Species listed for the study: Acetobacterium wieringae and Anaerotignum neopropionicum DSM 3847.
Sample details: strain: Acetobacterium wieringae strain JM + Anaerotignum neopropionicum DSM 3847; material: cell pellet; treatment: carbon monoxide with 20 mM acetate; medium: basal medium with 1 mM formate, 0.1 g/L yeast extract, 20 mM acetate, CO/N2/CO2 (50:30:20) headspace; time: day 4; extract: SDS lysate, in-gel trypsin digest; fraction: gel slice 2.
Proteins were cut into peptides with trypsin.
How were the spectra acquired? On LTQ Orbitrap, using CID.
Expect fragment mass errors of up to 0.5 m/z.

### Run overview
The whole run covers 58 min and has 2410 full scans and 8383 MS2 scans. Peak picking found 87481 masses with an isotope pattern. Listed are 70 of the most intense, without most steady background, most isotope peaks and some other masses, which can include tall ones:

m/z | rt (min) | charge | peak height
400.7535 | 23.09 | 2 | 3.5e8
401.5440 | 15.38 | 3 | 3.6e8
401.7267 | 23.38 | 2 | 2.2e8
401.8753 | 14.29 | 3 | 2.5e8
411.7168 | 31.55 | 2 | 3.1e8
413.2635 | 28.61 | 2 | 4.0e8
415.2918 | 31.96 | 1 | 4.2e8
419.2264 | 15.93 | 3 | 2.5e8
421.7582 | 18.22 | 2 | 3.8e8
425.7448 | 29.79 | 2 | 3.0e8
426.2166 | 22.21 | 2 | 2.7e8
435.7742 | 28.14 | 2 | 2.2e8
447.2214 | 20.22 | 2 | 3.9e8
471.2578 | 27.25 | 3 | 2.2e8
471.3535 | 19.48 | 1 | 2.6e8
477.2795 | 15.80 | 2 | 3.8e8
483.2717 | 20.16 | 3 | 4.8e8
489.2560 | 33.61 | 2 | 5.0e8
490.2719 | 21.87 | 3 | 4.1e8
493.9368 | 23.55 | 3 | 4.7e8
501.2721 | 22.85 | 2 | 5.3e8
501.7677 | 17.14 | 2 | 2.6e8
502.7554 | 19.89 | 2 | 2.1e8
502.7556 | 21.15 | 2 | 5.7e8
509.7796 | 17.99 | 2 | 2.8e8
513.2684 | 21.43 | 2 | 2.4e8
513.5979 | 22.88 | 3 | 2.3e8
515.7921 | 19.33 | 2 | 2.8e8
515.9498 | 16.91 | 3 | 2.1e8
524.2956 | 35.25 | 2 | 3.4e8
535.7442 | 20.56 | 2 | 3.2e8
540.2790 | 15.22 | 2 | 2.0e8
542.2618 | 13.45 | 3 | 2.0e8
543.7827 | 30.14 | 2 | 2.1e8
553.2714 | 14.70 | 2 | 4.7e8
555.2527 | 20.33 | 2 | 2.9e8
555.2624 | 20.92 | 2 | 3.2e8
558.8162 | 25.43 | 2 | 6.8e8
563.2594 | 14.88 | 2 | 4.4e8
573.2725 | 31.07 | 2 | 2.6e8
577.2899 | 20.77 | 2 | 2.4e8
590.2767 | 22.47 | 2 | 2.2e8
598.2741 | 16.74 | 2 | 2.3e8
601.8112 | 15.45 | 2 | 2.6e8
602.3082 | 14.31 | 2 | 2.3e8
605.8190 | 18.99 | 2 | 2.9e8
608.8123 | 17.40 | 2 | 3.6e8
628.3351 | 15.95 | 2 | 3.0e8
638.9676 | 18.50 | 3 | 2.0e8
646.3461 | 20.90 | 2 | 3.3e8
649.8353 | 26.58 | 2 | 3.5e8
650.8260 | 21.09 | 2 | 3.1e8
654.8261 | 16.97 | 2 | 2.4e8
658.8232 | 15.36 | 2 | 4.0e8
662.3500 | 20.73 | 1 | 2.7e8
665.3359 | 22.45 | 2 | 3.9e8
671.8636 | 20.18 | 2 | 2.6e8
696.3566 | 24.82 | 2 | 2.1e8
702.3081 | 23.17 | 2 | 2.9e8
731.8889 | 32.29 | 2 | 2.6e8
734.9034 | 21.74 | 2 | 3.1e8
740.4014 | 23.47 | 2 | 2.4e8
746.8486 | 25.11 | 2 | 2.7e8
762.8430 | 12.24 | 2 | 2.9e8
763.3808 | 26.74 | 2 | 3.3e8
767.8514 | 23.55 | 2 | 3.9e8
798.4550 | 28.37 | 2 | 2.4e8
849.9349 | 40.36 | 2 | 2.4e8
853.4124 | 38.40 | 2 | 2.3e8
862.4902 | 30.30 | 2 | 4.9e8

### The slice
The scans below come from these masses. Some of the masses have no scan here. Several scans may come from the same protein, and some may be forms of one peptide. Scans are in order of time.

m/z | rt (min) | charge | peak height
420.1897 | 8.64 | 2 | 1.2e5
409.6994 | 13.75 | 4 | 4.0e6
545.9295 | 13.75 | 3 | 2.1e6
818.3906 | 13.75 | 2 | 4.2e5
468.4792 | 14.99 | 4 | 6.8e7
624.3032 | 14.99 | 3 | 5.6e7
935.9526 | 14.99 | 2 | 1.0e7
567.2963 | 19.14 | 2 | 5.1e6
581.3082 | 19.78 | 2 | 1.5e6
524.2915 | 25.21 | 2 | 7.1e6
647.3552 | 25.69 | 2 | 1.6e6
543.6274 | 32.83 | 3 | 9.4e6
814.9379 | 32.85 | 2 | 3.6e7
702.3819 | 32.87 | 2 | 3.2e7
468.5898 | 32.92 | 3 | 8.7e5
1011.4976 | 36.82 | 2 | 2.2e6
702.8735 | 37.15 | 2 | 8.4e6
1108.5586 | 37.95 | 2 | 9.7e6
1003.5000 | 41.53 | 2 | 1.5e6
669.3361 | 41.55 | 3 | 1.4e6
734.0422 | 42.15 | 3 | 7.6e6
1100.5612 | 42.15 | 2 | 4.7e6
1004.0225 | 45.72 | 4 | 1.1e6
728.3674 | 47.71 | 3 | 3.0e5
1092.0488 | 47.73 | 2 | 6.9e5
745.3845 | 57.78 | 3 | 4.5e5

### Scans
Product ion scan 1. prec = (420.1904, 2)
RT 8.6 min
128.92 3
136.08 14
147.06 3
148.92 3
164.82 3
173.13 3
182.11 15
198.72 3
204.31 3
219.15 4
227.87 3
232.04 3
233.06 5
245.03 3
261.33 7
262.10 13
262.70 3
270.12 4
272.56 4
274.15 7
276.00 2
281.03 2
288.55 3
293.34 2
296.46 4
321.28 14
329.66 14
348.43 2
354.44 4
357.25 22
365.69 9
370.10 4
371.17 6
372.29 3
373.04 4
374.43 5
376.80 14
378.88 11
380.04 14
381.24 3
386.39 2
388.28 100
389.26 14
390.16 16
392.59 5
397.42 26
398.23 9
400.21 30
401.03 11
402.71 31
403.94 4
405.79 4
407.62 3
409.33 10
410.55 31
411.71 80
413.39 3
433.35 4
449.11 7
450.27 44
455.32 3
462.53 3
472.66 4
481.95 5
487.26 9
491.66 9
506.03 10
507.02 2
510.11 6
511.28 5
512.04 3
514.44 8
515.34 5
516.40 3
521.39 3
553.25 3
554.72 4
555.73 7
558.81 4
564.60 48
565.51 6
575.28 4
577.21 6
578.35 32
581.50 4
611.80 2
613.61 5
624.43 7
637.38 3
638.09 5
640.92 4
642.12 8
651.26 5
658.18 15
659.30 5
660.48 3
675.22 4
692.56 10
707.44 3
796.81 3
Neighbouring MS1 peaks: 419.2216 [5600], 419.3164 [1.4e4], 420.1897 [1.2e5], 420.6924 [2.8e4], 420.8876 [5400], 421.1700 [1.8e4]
Ion assignments: 450.27 = y4, 578.35 = y5, 390.16 = b3, 182.11 = y1, 658.18 = b6, 136.08 = Imm-Y, 329.66 = b6++, 262.10 = b2, 487.26 = b4, 659.30 = b6 isotope, 245.03 = b2-NH3
Interpretation: M[Oxidation]NKPGNY
Confidence: 0.99
Protein: Ion-translocating oxidoreductase complex subunit C (rnfC_3, A0A1F2PDH2)

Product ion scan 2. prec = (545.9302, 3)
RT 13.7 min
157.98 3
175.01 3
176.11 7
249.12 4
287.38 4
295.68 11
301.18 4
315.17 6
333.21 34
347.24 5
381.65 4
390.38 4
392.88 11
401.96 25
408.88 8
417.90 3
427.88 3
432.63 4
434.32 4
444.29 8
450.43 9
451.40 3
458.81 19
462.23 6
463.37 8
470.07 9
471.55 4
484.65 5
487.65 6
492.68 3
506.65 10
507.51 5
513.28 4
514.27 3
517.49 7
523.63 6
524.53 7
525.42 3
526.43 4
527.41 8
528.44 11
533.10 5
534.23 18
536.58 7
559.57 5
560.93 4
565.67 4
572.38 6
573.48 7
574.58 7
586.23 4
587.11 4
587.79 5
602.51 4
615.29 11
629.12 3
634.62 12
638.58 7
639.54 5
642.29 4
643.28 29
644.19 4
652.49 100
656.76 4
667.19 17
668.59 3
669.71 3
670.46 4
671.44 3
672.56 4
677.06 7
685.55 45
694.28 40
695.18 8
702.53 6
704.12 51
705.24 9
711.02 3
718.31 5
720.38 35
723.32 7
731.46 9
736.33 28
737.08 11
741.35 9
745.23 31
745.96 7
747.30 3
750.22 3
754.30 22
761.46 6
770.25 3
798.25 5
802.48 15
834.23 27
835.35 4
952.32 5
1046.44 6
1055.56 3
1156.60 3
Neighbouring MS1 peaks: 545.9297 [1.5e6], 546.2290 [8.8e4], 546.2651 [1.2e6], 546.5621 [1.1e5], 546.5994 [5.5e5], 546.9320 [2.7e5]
Ion assignments: 652.49 = b11++, 685.55 = y11-H2O++, 694.28 = y11++, 720.38 = b6, 333.21 = y2, 745.23 = y12++ or b12++, 643.28 = b11-H2O++, 834.23 = b7, 401.96 = y6++, 458.81 = y7++, 802.48 = y6, 295.68 = y4++, 463.37 = y11+++, 1046.44 = b9, 572.38 = y4-H2O, 249.12 = b2, 835.35 = b7 isotope
Interpretation: FTGREENPDKEWK
Confidence: 0.99
Protein: Polyphosphate:AMP phosphotransferase (pap, A0ABY6HHL8)

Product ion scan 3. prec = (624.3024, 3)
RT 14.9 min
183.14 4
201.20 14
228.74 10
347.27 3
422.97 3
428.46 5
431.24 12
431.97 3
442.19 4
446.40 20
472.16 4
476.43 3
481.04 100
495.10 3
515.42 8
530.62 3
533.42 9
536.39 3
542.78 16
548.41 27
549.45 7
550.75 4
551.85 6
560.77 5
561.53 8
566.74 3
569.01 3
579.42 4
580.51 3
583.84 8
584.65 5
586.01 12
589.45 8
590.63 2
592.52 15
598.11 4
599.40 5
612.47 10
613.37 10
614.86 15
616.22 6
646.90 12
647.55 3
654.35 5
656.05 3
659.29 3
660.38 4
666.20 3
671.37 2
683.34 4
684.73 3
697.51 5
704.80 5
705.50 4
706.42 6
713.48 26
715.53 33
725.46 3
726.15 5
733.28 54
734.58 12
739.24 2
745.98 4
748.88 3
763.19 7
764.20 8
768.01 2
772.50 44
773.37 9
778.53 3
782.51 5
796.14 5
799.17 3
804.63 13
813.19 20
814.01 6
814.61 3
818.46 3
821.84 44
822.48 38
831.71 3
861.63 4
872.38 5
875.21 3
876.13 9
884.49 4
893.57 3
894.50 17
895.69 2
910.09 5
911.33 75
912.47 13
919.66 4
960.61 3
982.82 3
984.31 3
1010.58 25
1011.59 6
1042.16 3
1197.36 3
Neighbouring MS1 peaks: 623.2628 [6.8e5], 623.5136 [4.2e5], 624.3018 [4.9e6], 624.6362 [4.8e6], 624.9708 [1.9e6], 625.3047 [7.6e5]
Ion assignments: 481.04 = y9++, 911.33 = b8, 733.28 = y7, 821.84 = y15++, 772.50 = y14++, 715.53 = y13++, 548.41 = y15+++, 713.48 = b13++, 1010.58 = b9, 446.40 = y4, 813.19 = b15++ or y15-H2O++, 201.20 = a2, 912.47 = b8 isotope, 586.01 = y16+++, 646.90 = y12++ or b12-H2O++, 431.24 = y8++, 1011.59 = b9 isotope, 442.19 = b4, 347.27 = y3, 960.61 = y9, 739.24 = b6
Interpretation: DIVNHC[Carbamidomethyl]GDVKGDDVTVK
Confidence: 0.99
Protein: Ion-translocating oxidoreductase complex subunit C (rnfC_3, A0A1F2PDH2)

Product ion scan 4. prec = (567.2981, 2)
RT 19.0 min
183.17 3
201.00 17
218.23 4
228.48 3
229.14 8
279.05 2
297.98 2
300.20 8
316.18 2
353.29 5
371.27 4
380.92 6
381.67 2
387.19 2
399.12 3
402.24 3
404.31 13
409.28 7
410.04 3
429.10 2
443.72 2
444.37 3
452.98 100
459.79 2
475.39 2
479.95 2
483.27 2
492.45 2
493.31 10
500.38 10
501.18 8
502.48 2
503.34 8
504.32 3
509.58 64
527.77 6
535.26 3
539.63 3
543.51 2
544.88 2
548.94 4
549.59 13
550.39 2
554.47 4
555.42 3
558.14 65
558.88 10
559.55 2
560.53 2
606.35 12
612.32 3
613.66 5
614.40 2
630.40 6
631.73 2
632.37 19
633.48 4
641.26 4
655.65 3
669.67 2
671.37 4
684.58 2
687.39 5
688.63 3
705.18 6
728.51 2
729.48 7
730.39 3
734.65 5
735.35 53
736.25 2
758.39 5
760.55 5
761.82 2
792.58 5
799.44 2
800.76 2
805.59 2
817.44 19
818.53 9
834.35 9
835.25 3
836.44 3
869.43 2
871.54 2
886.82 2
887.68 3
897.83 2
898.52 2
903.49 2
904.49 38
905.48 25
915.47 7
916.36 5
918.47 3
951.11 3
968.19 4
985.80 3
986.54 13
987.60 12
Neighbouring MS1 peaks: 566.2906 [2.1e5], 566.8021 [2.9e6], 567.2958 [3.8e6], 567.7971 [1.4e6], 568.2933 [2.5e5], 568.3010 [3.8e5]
Ion assignments: 452.98 = y8++, 558.14 = p-H2O++, 735.35 = y6, 905.48 = y8, 817.44 = y7-NH3, 201.00 = a2 or y2-NH3, 606.35 = y5, 493.31 = y4, 834.35 = y7, 818.53 = y7-NH3 isotope, 300.20 = b3, 229.14 = b2, 218.23 = y2, 371.27 = a4, 835.25 = y7 isotope, 736.25 = y6 isotope, 898.52 = b8-H2O
Interpretation: LDAVELM[Oxidation]QAK
Confidence: 0.99
Protein: Ion-translocating oxidoreductase complex subunit C (rnfC_3, A0A1F2PDH2)

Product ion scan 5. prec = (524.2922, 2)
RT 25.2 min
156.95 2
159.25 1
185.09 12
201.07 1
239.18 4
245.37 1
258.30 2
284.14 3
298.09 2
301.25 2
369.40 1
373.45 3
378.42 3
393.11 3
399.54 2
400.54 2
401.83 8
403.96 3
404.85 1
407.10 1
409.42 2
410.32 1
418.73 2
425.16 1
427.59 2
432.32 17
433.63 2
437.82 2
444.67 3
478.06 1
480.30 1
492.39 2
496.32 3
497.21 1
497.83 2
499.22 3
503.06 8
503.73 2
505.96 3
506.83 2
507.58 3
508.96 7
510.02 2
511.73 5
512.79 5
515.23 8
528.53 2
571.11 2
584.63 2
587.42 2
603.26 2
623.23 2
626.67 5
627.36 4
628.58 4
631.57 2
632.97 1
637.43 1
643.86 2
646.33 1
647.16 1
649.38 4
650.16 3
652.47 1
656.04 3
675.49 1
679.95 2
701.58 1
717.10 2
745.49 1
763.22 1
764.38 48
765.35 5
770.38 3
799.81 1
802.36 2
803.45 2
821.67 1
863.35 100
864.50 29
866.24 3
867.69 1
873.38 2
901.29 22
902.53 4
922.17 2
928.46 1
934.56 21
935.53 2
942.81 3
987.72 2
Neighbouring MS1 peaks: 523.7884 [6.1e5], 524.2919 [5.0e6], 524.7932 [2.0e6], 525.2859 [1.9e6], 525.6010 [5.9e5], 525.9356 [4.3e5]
Ion assignments: 863.35 = y7, 764.38 = y6, 864.50 = y7 isotope, 901.29 = b8, 934.56 = y8, 432.32 = y7++, 185.09 = b2, 515.23 = p-H2O++, 765.35 = y6 isotope, 649.38 = y5, 284.14 = b3, 770.38 = b7-H2O, 373.45 = y3, 156.95 = a2, 935.53 = y8 isotope
Interpretation: IAVDEM[Oxidation]LLK
Confidence: 0.99
Protein: Polyphosphate:AMP phosphotransferase (pap, A0ABY6HHL8)

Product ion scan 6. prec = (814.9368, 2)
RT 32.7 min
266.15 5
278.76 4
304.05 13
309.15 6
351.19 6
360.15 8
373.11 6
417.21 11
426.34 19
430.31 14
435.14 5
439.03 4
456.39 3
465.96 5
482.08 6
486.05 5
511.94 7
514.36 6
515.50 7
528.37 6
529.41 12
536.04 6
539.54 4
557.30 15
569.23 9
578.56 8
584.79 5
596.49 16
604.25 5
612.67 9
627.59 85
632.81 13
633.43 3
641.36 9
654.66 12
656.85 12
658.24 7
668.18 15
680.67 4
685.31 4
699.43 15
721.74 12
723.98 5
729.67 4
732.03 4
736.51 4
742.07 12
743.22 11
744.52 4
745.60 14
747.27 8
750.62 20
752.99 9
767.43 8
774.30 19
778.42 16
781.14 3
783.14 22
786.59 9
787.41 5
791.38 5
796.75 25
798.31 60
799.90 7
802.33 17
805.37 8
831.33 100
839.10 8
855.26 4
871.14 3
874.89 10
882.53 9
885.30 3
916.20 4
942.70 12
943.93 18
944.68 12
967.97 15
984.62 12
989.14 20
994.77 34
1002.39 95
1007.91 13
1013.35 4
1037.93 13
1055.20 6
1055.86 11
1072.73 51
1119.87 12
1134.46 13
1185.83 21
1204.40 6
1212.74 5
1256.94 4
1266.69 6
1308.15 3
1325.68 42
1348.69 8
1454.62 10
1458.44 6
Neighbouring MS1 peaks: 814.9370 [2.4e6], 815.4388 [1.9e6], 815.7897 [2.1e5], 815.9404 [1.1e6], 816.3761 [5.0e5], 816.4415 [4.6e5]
Ion assignments: 831.33 = y7, 1002.39 = b10, 627.59 = y5, 798.31 = b8, 1072.73 = y9, 1325.68 = b13, 1185.83 = y10, 774.30 = y6, 557.30 = b6, 668.18 = b7-NH3, 304.05 = y2, 944.68 = y8, 417.21 = y3, 1454.62 = b14, 373.11 = b4, 1212.74 = b12, 685.31 = b7, 855.26 = b9
Interpretation: AVSDAIQLGM[Oxidation]PLIER
Confidence: 0.99
Protein: Ion-translocating oxidoreductase complex subunit C (rnfC_3, A0A1F2PDH2)

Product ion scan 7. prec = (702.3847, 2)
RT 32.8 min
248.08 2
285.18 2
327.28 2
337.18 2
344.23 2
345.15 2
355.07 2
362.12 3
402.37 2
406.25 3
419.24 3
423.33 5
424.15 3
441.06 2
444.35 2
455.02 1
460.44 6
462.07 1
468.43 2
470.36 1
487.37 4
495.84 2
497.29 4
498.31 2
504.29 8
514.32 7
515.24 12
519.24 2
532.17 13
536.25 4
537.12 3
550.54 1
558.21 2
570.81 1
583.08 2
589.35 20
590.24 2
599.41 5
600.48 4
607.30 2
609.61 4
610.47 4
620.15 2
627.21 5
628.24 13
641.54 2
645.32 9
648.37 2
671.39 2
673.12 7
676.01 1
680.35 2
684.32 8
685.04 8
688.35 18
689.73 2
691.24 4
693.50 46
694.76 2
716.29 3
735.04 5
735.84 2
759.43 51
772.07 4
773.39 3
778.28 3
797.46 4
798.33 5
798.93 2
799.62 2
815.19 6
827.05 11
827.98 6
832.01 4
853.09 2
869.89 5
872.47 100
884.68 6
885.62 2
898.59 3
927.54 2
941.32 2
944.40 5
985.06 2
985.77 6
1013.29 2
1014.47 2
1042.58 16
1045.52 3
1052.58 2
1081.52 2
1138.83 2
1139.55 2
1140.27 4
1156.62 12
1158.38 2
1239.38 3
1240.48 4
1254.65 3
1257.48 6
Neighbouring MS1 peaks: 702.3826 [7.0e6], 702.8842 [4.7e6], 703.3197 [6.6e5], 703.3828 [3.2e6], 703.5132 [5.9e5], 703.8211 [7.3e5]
Ion assignments: 872.47 = y8, 759.43 = y7, 693.50 = p-H2O++, 589.35 = y5, 688.35 = y6, 1042.58 = y10, 532.17 = b5, 628.24 = b6-NH3, 515.24 = b5-NH3, 1156.62 = y11, 645.32 = b6, 627.21 = b6-H2O, 944.40 = b9, 798.33 = b8-NH3, 1240.48 = b12-NH3, 716.29 = b7, 1045.52 = b10, 362.12 = b3, 248.08 = b2, 590.24 = y5 isotope
Interpretation: C[Carbamidomethyl]SNGIIAVETIVK
Confidence: 0.99
Protein: Ion-translocating oxidoreductase complex subunit C (rnfC_3, A0A1F2PDH2)

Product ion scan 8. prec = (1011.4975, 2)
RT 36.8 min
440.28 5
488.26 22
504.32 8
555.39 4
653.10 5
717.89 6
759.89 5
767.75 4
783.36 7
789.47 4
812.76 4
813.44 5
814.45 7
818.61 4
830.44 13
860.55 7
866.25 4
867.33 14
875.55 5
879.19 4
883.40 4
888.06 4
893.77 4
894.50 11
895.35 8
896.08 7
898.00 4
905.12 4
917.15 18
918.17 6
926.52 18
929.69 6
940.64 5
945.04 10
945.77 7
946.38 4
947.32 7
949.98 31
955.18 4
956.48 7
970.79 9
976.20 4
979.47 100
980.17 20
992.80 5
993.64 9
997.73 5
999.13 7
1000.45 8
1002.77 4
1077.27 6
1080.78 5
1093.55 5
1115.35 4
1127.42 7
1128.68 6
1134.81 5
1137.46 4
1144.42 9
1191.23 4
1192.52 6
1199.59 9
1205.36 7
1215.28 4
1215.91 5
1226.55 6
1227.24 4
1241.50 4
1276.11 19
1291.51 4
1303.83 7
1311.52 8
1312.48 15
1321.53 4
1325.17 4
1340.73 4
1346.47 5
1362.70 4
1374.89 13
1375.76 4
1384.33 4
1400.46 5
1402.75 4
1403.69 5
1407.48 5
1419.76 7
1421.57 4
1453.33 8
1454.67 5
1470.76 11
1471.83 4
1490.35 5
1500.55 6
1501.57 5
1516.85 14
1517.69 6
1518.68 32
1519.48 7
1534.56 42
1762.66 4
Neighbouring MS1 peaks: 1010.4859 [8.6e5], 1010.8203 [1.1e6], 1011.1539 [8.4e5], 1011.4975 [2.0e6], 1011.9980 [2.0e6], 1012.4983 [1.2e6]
Ion assignments: 1534.56 = b15, 488.26 = y4, 926.52 = y17++, 894.50 = b9, 1199.59 = y11, 1000.45 = y9, 814.45 = y7, 1128.68 = y10, 1093.55 = b11, 1403.69 = y13, 1762.66 = b17, 1321.53 = b13
Interpretation: IGGPM[Oxidation]M[Oxidation]GFAQADLNVPMLK
Confidence: 0.60
Also possible: IGGPMM[Oxidation]GFAQADLNVPM[Oxidation]LK, probability 0.20; IGGPM[Oxidation]MGFAQADLNVPM[Oxidation]LK, probability 0.15
These differ only in where the modification sits.
Protein: Ion-translocating oxidoreductase complex subunit C (rnfC_3, A0A1F2PDH2)

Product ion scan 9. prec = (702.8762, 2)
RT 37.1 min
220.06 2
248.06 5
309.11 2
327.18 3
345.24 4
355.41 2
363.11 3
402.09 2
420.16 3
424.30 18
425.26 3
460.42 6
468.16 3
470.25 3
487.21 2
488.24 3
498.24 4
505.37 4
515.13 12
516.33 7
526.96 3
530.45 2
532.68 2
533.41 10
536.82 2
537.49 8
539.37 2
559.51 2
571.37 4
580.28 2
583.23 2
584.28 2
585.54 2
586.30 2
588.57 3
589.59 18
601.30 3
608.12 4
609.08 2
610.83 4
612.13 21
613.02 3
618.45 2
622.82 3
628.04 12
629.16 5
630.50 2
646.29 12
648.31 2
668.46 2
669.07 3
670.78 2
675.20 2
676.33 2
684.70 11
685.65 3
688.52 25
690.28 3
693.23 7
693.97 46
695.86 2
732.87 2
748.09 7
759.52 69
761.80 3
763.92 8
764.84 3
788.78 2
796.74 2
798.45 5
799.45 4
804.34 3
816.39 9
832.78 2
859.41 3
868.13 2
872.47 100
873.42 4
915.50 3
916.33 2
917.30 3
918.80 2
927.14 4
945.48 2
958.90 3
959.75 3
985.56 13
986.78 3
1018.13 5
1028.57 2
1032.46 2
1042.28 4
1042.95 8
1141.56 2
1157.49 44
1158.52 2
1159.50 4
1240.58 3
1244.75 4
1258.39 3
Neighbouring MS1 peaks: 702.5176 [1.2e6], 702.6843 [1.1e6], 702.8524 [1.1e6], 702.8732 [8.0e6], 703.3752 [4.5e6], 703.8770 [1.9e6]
Compared with scan 7, the neutral mass is about 0.98 Da heavier. The peaks in common include scan 7's b2, y5, y6, y7 and y8.
Ion assignments: 872.47 = y8, 759.52 = y7, 693.97 = p-H2O++, 1157.49 = y11, 688.52 = y6, 589.59 = y5, 985.56 = y9, 646.29 = b6, 515.13 = b5-H2O, 533.41 = b5, 816.39 = b8, 460.42 = y4, 798.45 = b8-H2O, 248.06 = b2, 505.37 = a5, 571.37 = y5-H2O, 873.42 = y8 isotope, 1159.50 = b11, 1244.75 = y12, 363.11 = b3, 420.16 = b4, 1240.58 = b12-H2O, 1141.56 = b11-H2O, 945.48 = b9, 220.06 = a2, 1158.52 = y11 isotope
Interpretation: C[Carbamidomethyl]SN[Deamidated]GIIAVETIVK
Confidence: 0.99
Protein: Ion-translocating oxidoreductase complex subunit C (rnfC_3, A0A1F2PDH2)

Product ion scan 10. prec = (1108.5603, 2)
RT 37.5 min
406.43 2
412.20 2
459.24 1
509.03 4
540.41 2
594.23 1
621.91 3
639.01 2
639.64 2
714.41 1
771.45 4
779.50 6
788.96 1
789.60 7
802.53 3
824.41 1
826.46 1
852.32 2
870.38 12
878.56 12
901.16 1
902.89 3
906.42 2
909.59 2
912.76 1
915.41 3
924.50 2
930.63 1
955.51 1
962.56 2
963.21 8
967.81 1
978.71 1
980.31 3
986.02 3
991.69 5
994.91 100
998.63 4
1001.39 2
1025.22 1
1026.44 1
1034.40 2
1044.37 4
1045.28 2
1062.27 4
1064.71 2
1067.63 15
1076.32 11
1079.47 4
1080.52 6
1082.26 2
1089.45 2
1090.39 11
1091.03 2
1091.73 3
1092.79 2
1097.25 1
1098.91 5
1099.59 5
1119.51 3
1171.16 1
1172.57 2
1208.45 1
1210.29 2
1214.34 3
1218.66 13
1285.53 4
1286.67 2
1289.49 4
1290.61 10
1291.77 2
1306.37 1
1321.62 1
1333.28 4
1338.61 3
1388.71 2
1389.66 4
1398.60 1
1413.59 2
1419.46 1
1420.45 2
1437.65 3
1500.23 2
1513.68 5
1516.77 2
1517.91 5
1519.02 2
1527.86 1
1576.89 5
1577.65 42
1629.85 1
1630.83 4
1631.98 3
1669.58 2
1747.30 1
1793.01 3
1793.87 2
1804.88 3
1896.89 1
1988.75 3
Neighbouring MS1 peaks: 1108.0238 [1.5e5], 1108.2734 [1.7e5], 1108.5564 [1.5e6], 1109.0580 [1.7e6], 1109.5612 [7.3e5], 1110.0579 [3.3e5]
Ion assignments: 994.91 = y20++, 1577.65 = y15, 1218.66 = y12, 878.56 = y8, 789.60 = y15++, 1080.52 = b11-NH3, 779.50 = y7, 1099.59 = p-H2O++, 991.69 = y9, 998.63 = b10, 1804.88 = y18, 1793.01 = b18-H2O, 1338.61 = b14, 1437.65 = b15, 1119.51 = y11, 639.64 = b7
Interpretation: QVPSGGLPM[Oxidation]DVGAIVC[Carbamidomethyl]NVSTAK
Confidence: 0.99
Protein: Ion-translocating oxidoreductase complex subunit C (rnfC_3, A0A1F2PDH2)

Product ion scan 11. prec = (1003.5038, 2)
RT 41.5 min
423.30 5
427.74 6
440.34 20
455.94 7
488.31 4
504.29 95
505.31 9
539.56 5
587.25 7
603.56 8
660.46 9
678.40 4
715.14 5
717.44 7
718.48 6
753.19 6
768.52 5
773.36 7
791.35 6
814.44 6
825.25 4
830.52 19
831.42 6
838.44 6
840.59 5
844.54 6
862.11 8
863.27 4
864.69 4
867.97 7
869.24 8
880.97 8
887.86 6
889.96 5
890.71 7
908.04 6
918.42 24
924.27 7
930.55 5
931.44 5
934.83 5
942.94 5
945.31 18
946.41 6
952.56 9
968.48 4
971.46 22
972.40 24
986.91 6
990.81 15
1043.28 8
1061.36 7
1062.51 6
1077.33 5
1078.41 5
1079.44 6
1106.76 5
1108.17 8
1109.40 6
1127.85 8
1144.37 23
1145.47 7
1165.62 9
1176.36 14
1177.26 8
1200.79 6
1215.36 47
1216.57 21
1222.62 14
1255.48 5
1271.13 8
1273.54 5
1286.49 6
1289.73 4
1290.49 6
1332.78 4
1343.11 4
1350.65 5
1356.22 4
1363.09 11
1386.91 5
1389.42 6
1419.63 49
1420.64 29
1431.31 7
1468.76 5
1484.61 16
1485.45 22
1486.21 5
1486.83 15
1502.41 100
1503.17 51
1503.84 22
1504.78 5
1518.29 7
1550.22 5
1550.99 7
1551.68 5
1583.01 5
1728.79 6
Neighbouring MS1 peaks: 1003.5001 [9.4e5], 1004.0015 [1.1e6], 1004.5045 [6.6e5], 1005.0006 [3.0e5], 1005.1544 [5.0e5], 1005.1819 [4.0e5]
Ion assignments: 1502.41 = b15, 504.29 = y4, 1419.63 = y13, 1215.36 = y11, 1420.64 = y13 isotope, 972.40 = b10-H2O, 918.42 = y17++, 1144.37 = y10, 1485.45 = b15-NH3, 830.52 = y7, 945.31 = y8, 1484.61 = b15-H2O, 1176.36 = b12, 505.31 = y4 isotope, 1177.26 = b12 isotope, 603.56 = y5, 862.11 = b9, 717.44 = y6, 1145.47 = y10 isotope, 1061.36 = b11, 773.36 = b8-H2O, 587.25 = b6, 831.42 = y7 isotope, 946.41 = y8 isotope, 1062.51 = b11 isotope, 791.35 = b8, 1728.79 = b17-H2O, 863.27 = b9 isotope
Interpretation: IGGPMMGFAQADLNVPM[Oxidation]LK
Confidence: 0.99
Protein: Ion-translocating oxidoreductase complex subunit C (rnfC_3, A0A1F2PDH2)

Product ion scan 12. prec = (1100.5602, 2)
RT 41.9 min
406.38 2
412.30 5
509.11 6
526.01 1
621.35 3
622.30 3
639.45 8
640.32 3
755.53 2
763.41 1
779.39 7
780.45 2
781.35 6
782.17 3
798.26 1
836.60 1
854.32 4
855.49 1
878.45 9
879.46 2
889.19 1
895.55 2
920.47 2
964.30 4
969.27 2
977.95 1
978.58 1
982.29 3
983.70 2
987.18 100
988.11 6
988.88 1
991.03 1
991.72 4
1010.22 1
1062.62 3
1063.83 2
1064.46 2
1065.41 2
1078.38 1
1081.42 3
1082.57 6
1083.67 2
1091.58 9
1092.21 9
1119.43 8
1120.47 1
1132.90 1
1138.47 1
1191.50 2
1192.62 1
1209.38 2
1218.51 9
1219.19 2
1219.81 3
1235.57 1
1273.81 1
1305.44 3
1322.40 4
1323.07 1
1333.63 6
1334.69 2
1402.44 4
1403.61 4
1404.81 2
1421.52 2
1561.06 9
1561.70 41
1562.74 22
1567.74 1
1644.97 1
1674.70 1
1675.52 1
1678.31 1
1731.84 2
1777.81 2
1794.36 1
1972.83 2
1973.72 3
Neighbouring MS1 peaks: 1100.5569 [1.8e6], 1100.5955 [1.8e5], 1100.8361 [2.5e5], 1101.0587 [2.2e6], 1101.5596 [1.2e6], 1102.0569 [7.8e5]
Against scan 10, this peptide measures about 16.00 Da lighter. The peaks in common include that scan's b7, y7, y8, y9, y11 and y12. Shifted by that mass, divided by the ion's charge: that scan's b10 to 982.29, y15 to 1561.70, y15++ to 781.35, y20++ to 987.18.
Ion assignments: 987.18 = y20++, 1561.70 = y15, 1562.74 = y15 isotope, 1091.58 = p-H2O++, 878.45 = y8, 1218.51 = y12, 639.45 = b7, 1119.43 = y11, 779.39 = y7, 1333.63 = y13, 509.11 = b6-NH3, 781.35 = y15++, 412.30 = b4, 991.72 = y9, 1403.61 = b15-H2O, 964.30 = b10-H2O, 640.32 = b7 isotope, 1081.42 = b11, 1062.62 = y10, 1973.72 = y20 isotope, 982.29 = b10, 621.35 = b7-H2O, 780.45 = y7 isotope, 1972.83 = y20, 1209.38 = b13, 1064.46 = b11-NH3, 879.46 = y8 isotope, 1731.84 = y17, 406.38 = y4, 1191.50 = b13-H2O, 1065.41 = b11-NH3 isotope, 1334.69 = y13 isotope
Interpretation: QVPSGGLPMDVGAIVC[Carbamidomethyl]NVSTAK
Confidence: 0.99
Protein: Ion-translocating oxidoreductase complex subunit C (rnfC_3, A0A1F2PDH2)

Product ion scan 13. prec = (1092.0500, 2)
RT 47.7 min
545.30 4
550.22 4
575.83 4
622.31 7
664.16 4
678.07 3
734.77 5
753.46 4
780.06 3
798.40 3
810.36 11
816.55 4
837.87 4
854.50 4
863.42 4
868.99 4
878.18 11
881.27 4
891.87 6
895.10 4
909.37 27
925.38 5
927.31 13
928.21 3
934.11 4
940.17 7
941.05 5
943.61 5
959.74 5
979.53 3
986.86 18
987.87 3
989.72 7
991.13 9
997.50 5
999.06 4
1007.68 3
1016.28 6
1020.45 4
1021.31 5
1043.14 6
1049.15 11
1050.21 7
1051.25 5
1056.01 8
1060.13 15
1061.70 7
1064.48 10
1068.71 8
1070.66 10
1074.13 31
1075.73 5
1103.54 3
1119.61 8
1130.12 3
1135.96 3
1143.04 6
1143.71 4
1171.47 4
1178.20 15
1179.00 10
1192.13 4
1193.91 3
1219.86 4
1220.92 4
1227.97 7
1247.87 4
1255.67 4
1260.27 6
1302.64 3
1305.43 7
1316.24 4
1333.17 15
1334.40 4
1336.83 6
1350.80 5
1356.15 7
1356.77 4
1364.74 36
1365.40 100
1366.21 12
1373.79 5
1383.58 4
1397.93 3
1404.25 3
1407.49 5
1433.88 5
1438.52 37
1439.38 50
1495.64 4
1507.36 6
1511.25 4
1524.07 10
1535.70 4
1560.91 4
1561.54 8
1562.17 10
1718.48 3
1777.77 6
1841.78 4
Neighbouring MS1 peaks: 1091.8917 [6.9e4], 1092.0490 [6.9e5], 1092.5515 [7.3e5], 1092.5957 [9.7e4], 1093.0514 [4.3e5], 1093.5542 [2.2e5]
Against scan 12, the neutral mass is about 17.02 Da lighter. Recurring here: scan 12's y8, y11, y15 and y20++. Moved by the same mass: scan 12's b7 to 622.31, b11 to 1064.48.
Ion assignments: 986.86 = y20++, 878.18 = y8, 1064.48 = b11, 991.13 = y9, 1561.54 = y15, 1119.61 = y11, 1305.43 = b14, 622.31 = b7, 1777.77 = b18, 1103.54 = b12-H2O
Interpretation: [Gln->pyro-Glu]-QVPSGGLPMDVGAIVC[Carbamidomethyl]NVSTAK
Confidence: 0.90
Protein: Ion-translocating oxidoreductase complex subunit C (rnfC_3, A0A1F2PDH2)

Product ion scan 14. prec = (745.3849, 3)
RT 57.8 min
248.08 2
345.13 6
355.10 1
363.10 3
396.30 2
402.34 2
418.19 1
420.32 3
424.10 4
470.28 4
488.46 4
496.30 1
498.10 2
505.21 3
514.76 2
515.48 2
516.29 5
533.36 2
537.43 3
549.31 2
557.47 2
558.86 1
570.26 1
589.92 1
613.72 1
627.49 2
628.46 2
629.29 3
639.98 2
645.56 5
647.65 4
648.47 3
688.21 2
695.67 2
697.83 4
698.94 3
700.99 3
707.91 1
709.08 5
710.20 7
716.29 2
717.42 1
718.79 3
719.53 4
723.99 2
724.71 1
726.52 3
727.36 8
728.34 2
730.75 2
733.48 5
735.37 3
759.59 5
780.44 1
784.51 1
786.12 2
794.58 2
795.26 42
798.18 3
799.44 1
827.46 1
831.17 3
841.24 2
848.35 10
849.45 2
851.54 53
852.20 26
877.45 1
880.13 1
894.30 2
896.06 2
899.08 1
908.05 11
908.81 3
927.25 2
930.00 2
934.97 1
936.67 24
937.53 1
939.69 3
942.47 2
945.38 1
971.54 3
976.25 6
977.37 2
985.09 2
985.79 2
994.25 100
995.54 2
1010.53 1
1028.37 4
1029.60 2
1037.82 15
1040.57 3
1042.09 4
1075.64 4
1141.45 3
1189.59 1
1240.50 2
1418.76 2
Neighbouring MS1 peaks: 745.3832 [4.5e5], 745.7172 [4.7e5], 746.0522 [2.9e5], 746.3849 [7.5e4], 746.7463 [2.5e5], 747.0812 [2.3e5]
Against scan 9, this peptide measures about 829.40 Da heavier. Shared peaks include that scan's b2, b3 and b5. Shifted by that mass: scan 9's y5 to 1418.76 (y12 here).
Ion assignments: 994.25 = y18++, 851.54 = y15++, 795.26 = y14++, 936.67 = y17++, 1037.82 = y19++, 908.05 = y16++ or b17++, 848.35 = y7, 345.13 = b3-H2O, 645.56 = y11++, 759.59 = y13++, 1075.64 = y9, 719.53 = y6, 420.32 = y3, 363.10 = b3, 629.29 = b6-NH3, 549.31 = y4, 1418.76 = y12, 849.45 = y7 isotope, 248.08 = b2, 533.36 = b5
Interpretation: C[Carbamidomethyl]SN[Deamidated]GIIAVETIVKEAVEC[Carbamidomethyl]IK
Confidence: 0.98
Protein: Ion-translocating oxidoreductase complex subunit C (rnfC_3, A0A1F2PDH2)

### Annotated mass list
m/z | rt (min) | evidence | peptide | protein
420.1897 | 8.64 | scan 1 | M[Oxidation]NKPGNY | Ion-translocating oxidoreductase complex subunit C (A0A1F2PDH2)
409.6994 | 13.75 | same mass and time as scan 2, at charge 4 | FTGREENPDKEWK | pap
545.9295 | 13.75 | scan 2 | FTGREENPDKEWK | pap
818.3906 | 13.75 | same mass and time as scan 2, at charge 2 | FTGREENPDKEWK | pap
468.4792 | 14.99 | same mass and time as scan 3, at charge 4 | DIVNHC[Carbamidomethyl]GDVKGDDVTVK | Ion-translocating oxidoreductase complex subunit C (A0A1F2PDH2)
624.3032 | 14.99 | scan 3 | DIVNHC[Carbamidomethyl]GDVKGDDVTVK | Ion-translocating oxidoreductase complex subunit C (A0A1F2PDH2)
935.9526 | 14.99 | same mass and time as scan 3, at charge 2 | DIVNHC[Carbamidomethyl]GDVKGDDVTVK | Ion-translocating oxidoreductase complex subunit C (A0A1F2PDH2)
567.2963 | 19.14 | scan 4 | LDAVELM[Oxidation]QAK | Ion-translocating oxidoreductase complex subunit C (A0A1F2PDH2)
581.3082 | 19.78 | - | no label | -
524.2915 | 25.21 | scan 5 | IAVDEM[Oxidation]LLK | pap
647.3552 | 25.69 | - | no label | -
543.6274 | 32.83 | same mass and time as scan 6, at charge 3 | AVSDAIQLGM[Oxidation]PLIER | Ion-translocating oxidoreductase complex subunit C (A0A1F2PDH2)
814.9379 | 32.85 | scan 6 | AVSDAIQLGM[Oxidation]PLIER | Ion-translocating oxidoreductase complex subunit C (A0A1F2PDH2)
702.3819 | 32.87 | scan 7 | C[Carbamidomethyl]SNGIIAVETIVK | Ion-translocating oxidoreductase complex subunit C (A0A1F2PDH2)
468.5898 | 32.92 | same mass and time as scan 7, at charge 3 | C[Carbamidomethyl]SNGIIAVETIVK | Ion-translocating oxidoreductase complex subunit C (A0A1F2PDH2)
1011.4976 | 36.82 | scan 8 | IGGPM[Oxidation]M[Oxidation]GFAQADLNVPMLK (site uncertain) | Ion-translocating oxidoreductase complex subunit C (A0A1F2PDH2)
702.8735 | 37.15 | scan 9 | C[Carbamidomethyl]SN[Deamidated]GIIAVETIVK | Ion-translocating oxidoreductase complex subunit C (A0A1F2PDH2)
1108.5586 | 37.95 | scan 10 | QVPSGGLPM[Oxidation]DVGAIVC[Carbamidomethyl]NVSTAK | Ion-translocating oxidoreductase complex subunit C (A0A1F2PDH2)
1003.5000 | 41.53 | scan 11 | IGGPMMGFAQADLNVPM[Oxidation]LK | Ion-translocating oxidoreductase complex subunit C (A0A1F2PDH2)
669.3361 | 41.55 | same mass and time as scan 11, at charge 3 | IGGPMMGFAQADLNVPM[Oxidation]LK | Ion-translocating oxidoreductase complex subunit C (A0A1F2PDH2)
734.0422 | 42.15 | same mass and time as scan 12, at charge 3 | QVPSGGLPMDVGAIVC[Carbamidomethyl]NVSTAK | Ion-translocating oxidoreductase complex subunit C (A0A1F2PDH2)
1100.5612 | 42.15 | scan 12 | QVPSGGLPMDVGAIVC[Carbamidomethyl]NVSTAK | Ion-translocating oxidoreductase complex subunit C (A0A1F2PDH2)
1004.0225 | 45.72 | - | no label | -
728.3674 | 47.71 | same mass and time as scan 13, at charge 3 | [Gln->pyro-Glu]-QVPSGGLPMDVGAIVC[Carbamidomethyl]NVSTAK | Ion-translocating oxidoreductase complex subunit C (A0A1F2PDH2)
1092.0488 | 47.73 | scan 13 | [Gln->pyro-Glu]-QVPSGGLPMDVGAIVC[Carbamidomethyl]NVSTAK | Ion-translocating oxidoreductase complex subunit C (A0A1F2PDH2)
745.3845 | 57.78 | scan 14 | C[Carbamidomethyl]SN[Deamidated]GIIAVETIVKEAVEC[Carbamidomethyl]IK | Ion-translocating oxidoreductase complex subunit C (A0A1F2PDH2)

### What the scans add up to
- Scans 1, 3, 4, 6, 7, 8, 9, 10, 11, 12, 13 and 14: 8 peptides of Ion-translocating oxidoreductase complex subunit C (rnfC_3, A0A1F2PDH2). These scans cover residues 429-438, 470-506, 515-521 and 531-586 of its 654 residues.
- Scans 2 and 5: 2 peptides of Polyphosphate:AMP phosphotransferase (pap, A0ABY6HHL8). These scans cover residues 419-431 and 448-456 of its 493 residues.